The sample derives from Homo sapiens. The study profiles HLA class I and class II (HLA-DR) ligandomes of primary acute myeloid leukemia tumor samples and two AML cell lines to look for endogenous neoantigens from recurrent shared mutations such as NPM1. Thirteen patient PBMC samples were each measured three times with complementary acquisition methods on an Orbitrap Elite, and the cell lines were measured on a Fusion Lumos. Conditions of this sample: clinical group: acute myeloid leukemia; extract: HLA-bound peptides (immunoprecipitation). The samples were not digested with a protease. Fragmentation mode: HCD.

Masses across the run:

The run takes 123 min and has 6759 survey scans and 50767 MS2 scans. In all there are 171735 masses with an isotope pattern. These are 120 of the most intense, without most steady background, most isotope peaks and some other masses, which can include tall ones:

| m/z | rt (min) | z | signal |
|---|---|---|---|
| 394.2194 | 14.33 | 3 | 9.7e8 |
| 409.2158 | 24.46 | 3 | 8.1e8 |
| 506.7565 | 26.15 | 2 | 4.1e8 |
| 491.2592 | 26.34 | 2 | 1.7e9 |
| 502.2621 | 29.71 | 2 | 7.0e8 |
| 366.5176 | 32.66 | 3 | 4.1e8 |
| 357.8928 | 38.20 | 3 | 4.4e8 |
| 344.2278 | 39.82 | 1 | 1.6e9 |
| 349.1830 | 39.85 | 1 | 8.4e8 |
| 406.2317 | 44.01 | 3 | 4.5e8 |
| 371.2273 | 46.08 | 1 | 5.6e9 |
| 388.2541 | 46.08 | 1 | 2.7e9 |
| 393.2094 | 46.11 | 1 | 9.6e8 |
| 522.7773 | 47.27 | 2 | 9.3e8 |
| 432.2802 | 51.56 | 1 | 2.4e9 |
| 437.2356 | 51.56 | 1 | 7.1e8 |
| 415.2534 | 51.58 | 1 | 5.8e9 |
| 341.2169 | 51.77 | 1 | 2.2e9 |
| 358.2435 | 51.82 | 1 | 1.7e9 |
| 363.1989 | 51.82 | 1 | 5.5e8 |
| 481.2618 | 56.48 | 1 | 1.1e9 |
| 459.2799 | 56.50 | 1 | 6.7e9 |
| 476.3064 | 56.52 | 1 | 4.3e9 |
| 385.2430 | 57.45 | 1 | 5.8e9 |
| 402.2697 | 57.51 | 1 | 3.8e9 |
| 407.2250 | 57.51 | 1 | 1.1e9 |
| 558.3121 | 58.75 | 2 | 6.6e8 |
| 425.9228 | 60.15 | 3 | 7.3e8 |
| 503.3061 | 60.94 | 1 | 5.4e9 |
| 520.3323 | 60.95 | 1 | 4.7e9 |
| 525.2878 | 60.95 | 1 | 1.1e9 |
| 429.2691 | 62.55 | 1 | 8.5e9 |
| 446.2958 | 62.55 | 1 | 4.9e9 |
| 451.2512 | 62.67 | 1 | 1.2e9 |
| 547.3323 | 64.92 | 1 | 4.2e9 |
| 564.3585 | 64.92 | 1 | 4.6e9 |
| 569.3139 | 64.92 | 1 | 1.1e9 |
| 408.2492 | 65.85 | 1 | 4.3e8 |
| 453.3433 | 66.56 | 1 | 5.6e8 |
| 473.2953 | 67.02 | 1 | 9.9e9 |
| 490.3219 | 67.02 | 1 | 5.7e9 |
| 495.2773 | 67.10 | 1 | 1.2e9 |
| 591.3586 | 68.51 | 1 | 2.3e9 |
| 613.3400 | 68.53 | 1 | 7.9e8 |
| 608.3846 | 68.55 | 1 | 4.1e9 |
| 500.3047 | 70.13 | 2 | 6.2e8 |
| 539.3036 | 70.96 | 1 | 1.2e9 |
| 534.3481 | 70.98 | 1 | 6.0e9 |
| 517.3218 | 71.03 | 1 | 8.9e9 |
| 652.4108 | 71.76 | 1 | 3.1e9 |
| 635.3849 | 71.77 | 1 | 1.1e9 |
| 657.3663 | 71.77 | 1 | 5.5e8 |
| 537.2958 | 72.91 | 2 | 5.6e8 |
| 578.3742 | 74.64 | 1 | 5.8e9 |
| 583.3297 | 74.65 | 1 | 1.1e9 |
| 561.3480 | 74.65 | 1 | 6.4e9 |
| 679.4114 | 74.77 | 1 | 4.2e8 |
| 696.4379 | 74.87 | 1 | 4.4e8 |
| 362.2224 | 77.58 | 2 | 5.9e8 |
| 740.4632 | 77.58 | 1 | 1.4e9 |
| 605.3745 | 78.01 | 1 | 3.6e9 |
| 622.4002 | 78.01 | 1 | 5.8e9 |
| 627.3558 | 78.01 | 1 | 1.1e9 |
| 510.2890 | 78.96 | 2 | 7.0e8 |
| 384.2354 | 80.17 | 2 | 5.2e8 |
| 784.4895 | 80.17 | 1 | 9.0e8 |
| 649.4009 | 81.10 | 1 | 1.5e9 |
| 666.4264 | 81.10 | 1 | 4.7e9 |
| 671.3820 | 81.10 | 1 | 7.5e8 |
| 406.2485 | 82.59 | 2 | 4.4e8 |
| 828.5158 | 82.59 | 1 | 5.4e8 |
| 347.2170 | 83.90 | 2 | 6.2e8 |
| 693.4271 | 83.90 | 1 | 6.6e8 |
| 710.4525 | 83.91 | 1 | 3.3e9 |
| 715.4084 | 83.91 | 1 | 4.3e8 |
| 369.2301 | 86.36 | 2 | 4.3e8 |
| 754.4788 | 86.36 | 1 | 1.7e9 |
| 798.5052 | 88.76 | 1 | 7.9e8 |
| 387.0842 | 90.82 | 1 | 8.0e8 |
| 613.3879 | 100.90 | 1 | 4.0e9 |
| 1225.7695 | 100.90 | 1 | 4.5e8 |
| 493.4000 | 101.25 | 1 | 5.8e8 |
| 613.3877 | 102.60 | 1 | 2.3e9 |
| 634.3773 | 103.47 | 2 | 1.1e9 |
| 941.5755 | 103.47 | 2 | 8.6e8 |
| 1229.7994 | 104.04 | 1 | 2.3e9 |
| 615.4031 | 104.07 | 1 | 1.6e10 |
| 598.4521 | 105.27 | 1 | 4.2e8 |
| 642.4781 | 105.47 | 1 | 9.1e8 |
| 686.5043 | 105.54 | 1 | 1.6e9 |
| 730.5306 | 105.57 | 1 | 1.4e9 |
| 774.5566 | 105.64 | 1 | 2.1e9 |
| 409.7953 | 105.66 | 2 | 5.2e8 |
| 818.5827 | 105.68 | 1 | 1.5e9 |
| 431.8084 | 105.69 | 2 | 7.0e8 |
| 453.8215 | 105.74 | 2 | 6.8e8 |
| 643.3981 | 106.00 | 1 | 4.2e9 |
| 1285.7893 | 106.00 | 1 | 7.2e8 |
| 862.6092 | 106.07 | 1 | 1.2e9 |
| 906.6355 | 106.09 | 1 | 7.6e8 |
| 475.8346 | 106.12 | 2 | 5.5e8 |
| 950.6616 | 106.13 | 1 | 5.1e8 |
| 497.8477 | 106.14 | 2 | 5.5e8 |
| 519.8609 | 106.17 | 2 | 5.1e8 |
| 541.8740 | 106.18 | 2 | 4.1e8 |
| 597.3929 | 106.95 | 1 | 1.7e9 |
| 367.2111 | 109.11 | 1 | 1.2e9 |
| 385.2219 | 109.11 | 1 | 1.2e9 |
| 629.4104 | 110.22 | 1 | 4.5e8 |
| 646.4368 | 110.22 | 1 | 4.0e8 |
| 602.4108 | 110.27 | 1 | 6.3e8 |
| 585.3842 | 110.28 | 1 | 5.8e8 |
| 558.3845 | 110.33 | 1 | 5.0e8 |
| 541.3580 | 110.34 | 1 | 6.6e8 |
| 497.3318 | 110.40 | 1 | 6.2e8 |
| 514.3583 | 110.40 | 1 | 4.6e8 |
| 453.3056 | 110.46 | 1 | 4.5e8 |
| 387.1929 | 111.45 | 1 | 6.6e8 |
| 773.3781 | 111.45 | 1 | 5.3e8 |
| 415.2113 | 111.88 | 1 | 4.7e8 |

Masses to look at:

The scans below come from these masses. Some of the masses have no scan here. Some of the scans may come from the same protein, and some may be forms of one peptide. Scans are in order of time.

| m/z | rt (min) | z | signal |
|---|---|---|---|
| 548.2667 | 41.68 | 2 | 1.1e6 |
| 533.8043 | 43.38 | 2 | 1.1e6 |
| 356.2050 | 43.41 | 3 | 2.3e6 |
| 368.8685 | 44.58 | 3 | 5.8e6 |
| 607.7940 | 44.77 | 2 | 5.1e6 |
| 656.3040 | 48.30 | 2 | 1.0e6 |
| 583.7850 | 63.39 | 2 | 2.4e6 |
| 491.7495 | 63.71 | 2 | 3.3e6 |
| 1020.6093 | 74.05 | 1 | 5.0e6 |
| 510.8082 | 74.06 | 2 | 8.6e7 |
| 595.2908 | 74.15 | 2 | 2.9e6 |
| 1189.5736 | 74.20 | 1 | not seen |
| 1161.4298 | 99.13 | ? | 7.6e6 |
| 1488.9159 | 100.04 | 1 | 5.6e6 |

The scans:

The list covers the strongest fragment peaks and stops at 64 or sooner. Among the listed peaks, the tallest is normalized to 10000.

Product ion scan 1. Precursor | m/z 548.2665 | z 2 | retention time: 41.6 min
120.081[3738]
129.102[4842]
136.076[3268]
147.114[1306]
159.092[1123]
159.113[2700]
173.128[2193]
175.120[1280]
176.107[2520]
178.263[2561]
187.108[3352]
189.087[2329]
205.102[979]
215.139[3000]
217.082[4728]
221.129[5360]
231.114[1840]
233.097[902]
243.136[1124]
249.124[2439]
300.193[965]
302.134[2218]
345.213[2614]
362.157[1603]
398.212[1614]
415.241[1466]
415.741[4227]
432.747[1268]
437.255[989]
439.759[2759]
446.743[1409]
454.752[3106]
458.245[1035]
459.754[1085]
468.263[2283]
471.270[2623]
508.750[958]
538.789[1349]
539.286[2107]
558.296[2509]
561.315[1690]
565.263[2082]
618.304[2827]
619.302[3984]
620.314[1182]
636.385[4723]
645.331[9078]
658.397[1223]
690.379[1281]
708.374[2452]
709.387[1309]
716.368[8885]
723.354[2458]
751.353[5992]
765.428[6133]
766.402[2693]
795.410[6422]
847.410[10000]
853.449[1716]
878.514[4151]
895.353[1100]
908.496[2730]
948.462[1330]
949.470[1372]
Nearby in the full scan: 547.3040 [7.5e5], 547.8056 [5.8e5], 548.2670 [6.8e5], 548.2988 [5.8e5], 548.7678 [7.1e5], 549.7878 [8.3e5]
Fragment assignments:
imm(F) 120.081
y1 175.120
a2 221.129
b2-H2O 231.114
b2 249.124
b3-H2O 362.157
y4 471.270
y5 558.296
y6 645.331
y7 716.368
y8 847.410
y9 948.462
y9 M+1 949.470
Top candidate: FTMASSPAQR
Confidence: near certain
Could also be: n/a
Probable second peptide in the scan: SEIEAKVRY (2+, m/z 547.80): b2 217.082, y3 437.255, y5 636.385, y6 765.428, y7 878.514

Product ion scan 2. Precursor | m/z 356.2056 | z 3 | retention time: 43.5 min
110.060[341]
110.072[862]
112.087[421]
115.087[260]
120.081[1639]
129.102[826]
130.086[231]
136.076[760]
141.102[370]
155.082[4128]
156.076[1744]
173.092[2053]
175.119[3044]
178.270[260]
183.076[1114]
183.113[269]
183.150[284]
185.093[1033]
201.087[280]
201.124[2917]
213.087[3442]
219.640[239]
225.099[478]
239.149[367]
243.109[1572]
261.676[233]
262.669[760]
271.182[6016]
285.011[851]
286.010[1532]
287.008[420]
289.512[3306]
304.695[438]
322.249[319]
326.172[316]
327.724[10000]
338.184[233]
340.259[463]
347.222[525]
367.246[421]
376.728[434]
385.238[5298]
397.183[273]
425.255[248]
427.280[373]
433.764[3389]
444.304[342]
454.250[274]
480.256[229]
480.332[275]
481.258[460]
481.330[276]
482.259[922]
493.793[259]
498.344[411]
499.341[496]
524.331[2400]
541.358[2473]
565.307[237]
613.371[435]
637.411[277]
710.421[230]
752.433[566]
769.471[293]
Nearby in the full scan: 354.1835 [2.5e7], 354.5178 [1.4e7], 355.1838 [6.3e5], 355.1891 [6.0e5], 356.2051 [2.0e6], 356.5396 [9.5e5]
Fragment assignments:
imm(R-NH3) 112.087
a2 173.092
y1 175.119
b2-H2O 183.076
int PD-CO 185.093
b2 201.087
int PD 213.087
y4-NH3 2+ 262.669
y4 2+ 271.182
y7 3+ 289.512
int PDI 326.172
y5 2+ 327.724
int PLR 367.246
y6-NH3 2+ 376.728
y6 2+ 385.238
y7-NH3 2+ 425.255
y3-NH3 427.280
y7 2+ 433.764
y3 444.304
int IPLR 480.332
y4-NH3 524.331
y4 541.358
y5-NH3 637.411
y6 769.471
Top candidate: EAPDIPLRR
Confidence: near certain
Could also be: n/a

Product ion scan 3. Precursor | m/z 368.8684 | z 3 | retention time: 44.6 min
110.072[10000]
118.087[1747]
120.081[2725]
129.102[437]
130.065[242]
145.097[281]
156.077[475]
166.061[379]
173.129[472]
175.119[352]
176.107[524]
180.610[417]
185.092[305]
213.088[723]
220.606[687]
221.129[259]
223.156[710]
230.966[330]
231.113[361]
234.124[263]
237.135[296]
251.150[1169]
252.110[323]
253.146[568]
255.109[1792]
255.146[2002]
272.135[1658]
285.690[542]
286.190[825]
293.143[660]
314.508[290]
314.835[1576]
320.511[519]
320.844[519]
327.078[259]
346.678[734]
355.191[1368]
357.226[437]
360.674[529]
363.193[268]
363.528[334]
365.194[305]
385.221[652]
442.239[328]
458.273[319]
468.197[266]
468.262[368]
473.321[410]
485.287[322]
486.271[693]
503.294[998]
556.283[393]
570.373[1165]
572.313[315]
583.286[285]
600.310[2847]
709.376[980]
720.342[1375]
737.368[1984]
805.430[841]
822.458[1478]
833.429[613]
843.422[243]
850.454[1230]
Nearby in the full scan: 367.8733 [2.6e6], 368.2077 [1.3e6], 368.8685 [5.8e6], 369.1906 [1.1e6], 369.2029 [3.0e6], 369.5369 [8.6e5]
Fragment assignments:
imm(H) 110.072
y1 118.087
int HI-CO 223.156
y2-H2O 237.135
int HI 251.150
int NH 252.110
y4 2+ 253.146
b2-NH3 255.109
y2 255.146
b2 272.135
a3 357.226
b6-NH3 2+ 360.674
precursor-NH3 3+ 363.193
precursor-NH3 3+ M+1 363.528
int NHI 365.194
b3 385.221
a4 458.273
b4-H2O 468.262
int RITN 485.287
b4 486.271
a5 572.313
b5-NH3 583.286
b5 600.310
a6 709.376
b6-NH3 720.342
b6 737.368
a7 822.458
b7-NH3 833.429
b7 850.454
Top candidate: DRITNHIHV
Confidence: near certain
Could also be: n/a

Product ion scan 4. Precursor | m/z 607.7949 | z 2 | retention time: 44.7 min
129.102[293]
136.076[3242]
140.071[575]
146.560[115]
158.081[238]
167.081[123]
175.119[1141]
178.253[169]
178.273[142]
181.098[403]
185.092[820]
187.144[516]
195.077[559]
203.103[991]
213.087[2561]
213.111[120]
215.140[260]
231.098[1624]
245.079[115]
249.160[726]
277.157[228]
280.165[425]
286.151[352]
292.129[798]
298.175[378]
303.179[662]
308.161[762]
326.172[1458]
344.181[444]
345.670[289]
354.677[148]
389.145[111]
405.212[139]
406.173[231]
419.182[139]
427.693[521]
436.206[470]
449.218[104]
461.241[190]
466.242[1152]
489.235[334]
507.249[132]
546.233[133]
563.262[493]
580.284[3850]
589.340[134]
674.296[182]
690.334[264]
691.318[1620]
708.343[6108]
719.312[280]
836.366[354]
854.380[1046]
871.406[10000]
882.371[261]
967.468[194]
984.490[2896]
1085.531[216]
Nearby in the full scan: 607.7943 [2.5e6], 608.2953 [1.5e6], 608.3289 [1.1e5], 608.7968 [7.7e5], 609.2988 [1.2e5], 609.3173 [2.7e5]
Fragment assignments:
imm(Y) 136.076
y1 175.119
int TI-CO 187.144
a2 203.103
b2-H2O 213.087
int TI 215.140
b2 231.098
int IY-CO 249.160
int IY 277.157
y2-NH3 286.151
int YQ 292.129
y2 303.179
b3-H2O 326.172
b3 344.181
y5 2+ 354.677
int IYQ 405.212
int YQN 406.173
y6-NH3 2+ 427.693
y6 2+ 436.206
y3-NH3 449.218
y3 466.242
b4-H2O 489.235
b4 507.249
y4-NH3 563.262
y4 580.284
y5-NH3 691.318
y5 708.343
y6-NH3 854.380
y6 871.406
y7-NH3 967.468
y7 984.490
y8 1085.531
Top candidate: ETIYQNYQR
Confidence: near certain
Could also be: n/a

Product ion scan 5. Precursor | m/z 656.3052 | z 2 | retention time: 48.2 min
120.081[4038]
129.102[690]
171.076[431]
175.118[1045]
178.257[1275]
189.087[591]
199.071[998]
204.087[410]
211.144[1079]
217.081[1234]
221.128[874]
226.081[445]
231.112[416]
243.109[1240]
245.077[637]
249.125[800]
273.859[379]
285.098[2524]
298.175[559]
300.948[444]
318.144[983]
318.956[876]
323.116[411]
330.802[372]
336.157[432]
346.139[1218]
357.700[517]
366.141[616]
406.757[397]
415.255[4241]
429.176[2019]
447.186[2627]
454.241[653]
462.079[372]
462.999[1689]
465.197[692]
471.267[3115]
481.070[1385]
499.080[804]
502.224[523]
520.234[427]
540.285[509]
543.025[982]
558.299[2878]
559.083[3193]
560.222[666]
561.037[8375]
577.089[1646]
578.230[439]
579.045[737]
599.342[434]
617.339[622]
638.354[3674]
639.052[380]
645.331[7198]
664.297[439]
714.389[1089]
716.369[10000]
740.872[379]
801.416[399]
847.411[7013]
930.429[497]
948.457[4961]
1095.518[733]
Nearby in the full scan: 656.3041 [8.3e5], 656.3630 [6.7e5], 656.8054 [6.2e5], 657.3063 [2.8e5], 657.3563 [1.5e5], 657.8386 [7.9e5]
Compared with scan 1, the neutral mass is about 216.08 Da heavier. Recurring here: scan 1's y1, y4, y5, y6, y7, y8 and y9. Shifted by that mass: that scan's b2 to 465.197 (b4 here).
Fragment assignments:
imm(F) 120.081
y1 175.118
a2 189.087
b2-H2O 199.071
b2 217.081
int FT-CO 221.128
int FT-H2O 231.112
int FT 249.125
a3 336.157
b3-H2O 346.139
b4-H2O 447.186
y4-NH3 454.241
b4 465.197
y4 471.267
y5-H2O 540.285
y5 558.299
b5-H2O 578.230
y6 645.331
y7 716.369
y8 847.411
y9 948.457
y10 1095.518
Top candidate: ESFTMASSPAQR
Confidence: near certain
Could also be: n/a

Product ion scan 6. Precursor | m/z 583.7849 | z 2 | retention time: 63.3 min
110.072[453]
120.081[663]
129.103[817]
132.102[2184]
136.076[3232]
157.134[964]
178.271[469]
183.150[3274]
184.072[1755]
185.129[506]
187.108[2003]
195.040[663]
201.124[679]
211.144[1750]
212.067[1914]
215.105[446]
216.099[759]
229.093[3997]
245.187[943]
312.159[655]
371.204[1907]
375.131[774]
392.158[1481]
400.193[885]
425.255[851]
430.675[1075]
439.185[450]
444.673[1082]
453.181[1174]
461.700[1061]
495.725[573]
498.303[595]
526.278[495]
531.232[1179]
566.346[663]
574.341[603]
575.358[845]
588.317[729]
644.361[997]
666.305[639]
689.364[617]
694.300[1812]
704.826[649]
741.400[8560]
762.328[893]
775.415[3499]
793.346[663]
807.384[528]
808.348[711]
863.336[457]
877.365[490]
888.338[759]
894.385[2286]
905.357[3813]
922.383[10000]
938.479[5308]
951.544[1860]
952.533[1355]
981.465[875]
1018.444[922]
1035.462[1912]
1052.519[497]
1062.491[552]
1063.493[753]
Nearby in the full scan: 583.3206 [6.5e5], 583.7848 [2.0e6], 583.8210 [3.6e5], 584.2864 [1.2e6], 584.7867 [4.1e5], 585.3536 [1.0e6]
Fragment assignments:
y1 132.102
imm(Y) 136.076
b2-NH3 212.067
b2 229.093
y2 245.187
b3-NH3 375.131
b3 392.158
int RNE 400.193
b7-NH3 2+ 453.181
b7 2+ 461.700
int MRNE 531.232
y6 775.415
b6 793.346
a7 894.385
b7-NH3 905.357
b7 922.383
y7 938.479
b8-NH3 1018.444
b8 1035.462
y8 1052.519
Top candidate: NNYMRNEIL
Confidence: near certain
Could also be: n/a

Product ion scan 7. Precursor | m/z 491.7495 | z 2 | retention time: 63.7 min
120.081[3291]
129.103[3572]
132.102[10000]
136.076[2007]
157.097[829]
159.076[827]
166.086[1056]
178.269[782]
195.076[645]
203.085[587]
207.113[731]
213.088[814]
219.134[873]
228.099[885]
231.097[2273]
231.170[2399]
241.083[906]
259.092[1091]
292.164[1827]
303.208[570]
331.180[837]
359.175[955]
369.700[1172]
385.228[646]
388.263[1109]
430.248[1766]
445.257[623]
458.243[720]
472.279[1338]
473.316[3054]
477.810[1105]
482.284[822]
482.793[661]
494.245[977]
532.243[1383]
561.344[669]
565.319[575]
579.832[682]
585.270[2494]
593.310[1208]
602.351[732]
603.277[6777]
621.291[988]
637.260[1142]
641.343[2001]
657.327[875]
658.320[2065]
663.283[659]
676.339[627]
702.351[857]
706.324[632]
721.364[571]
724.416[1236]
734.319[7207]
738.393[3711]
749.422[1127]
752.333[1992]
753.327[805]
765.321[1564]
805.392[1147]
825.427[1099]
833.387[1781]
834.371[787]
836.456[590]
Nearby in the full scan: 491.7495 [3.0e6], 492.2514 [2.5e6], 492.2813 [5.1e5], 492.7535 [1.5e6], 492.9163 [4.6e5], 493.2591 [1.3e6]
Fragment assignments:
y1 132.102
imm(Y) 136.076
int AM 203.085
a2 231.097
y2 231.170
b2-H2O 241.083
b2 259.092
int YK 292.164
int KAM 331.180
int KAMV 430.248
int YKAM 494.245
b4-H2O 532.243
y5 561.344
b5-H2O 603.277
b5 621.291
y6 724.416
b6-H2O 734.319
b6 752.333
b7-H2O 833.387
b7-NH3 834.371
Top candidate: EEYKAMVL
Confidence: very likely
Could also be: n/a

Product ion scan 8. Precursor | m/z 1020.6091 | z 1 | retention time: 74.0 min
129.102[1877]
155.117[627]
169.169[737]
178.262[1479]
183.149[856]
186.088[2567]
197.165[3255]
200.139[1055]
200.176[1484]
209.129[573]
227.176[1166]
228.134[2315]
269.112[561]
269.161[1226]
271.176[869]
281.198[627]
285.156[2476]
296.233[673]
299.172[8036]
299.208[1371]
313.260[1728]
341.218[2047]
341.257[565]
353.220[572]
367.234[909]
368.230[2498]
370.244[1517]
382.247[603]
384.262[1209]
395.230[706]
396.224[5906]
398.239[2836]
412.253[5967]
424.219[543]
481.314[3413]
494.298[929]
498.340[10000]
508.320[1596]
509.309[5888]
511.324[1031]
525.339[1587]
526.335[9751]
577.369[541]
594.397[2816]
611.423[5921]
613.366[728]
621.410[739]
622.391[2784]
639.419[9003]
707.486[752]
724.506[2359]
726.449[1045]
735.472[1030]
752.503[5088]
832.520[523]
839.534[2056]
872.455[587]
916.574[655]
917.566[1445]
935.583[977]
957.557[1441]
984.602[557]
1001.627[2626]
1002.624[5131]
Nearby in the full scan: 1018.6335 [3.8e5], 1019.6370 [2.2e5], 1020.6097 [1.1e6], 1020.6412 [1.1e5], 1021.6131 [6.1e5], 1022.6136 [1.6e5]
Fragment assignments:
a2 200.176
y2 269.112
int VAN 285.156
int ANI 299.172
b3 299.208
int NII 341.218
b4-NH3 396.224
int VANI 398.239
int ANII 412.253
a5 498.340
b5-H2O 508.320
b5-NH3 509.309
b5 526.335
a6 611.423
b6-H2O 621.410
b6-NH3 622.391
b6 639.419
a7 724.506
b7-NH3 735.472
b7 752.503
b8 839.534
Top candidate: KVANIILSY
Confidence: near certain
Could also be: n/a

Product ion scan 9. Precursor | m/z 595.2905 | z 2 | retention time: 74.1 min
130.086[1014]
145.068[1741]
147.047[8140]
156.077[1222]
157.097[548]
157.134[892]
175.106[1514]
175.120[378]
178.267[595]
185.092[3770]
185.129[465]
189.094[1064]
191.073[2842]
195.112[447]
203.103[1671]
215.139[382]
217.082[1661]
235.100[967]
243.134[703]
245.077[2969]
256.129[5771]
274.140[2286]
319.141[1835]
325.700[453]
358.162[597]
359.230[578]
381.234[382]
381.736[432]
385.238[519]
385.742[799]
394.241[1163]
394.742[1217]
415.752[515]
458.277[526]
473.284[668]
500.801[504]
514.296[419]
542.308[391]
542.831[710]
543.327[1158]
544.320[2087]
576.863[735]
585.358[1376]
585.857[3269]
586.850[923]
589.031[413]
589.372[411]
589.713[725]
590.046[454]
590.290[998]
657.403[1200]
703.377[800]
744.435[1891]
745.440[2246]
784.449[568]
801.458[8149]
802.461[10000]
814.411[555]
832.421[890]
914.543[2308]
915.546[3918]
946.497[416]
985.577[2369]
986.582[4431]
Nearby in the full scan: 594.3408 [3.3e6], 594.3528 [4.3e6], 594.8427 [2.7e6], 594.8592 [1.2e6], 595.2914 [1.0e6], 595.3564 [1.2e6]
Fragment assignments:
y1 156.077
a2 217.082
b2 245.077
y2 319.141
b3 358.162
y5 590.290
y6 703.377
y7-H2O 814.411
y7 832.421
Top candidate: DEIELTGIYH
Confidence: very likely
Could also be: n/a
Probable second peptide in the scan: TTALGSLANIAR (2+, m/z 594.34): y1 175.120, b2 203.103, b3 274.140, y4 473.284, y5 544.320, y6 657.403, y7 744.435, y8 801.458, y9 914.543, y10 985.577

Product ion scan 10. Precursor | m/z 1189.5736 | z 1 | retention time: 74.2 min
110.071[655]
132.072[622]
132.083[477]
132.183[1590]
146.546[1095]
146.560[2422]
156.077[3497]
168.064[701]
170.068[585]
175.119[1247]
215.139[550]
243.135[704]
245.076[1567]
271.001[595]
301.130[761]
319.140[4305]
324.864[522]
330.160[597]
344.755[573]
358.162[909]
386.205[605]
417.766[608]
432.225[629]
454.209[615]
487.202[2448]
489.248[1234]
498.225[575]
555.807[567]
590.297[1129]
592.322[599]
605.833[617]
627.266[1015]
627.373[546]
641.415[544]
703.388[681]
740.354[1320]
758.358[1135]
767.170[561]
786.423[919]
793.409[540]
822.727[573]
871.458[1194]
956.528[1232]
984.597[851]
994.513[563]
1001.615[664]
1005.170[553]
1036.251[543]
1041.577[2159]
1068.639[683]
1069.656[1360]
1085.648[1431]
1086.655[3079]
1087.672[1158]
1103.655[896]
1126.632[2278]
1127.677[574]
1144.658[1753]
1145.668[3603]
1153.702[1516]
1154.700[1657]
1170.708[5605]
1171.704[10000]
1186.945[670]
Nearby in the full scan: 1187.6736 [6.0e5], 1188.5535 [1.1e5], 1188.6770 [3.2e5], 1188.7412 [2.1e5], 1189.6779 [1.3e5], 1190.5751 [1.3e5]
Same neutral mass as scan 9, at another charge and at about the same time. Shared peaks include scan 9's b2, b3, y1, y2, y5 and y6.
Fragment assignments:
imm(H) 110.071
y1 156.077
b2 245.076
y2-H2O 301.130
y2 319.140
b3 358.162
y3 432.225
b4 487.202
y4 489.248
y5 590.297
y6 703.388
b7-H2O 740.354
b7 758.358
Top candidate: DEIELTGIYH
Confidence: near certain
Could also be: n/a

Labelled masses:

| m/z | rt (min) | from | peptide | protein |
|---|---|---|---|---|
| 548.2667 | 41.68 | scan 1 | FTMASSPAQR | MCM2 |
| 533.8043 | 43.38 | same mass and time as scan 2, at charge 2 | EAPDIPLRR | SPG11 |
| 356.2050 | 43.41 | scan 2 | EAPDIPLRR | SPG11 |
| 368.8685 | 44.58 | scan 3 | DRITNHIHV | MCM2 |
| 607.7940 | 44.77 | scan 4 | ETIYQNYQR | MCM2 |
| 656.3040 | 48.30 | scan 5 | ESFTMASSPAQR | MCM2 |
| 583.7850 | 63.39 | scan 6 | NNYMRNEIL | SPG11 |
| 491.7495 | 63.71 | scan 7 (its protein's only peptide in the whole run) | EEYKAMVL | GGPS1 (or a close relative) (rests on one peptide) |
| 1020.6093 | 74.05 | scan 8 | KVANIILSY | SPG11 |
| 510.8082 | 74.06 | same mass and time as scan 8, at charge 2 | KVANIILSY | SPG11 |
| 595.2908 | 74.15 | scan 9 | DEIELTGIYH | MCM2 |
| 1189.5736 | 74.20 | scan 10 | DEIELTGIYH | MCM2 |
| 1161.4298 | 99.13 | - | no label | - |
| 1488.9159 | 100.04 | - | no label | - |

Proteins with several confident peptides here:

- Scans 1, 3, 4, 5, 9 and 10: 5 peptides of DNA replication licensing factor MCM2 (MCM2, P49736). These scans cover residues 6-17, 275-283, 367-375 and 410-419 of its 904 residues.
- Scans 2, 6 and 8: 3 peptides of Spatacsin (SPG11, Q96JI7). These scans cover residues 932-940, 1273-1281 and 1944-1952 of its 2443 residues.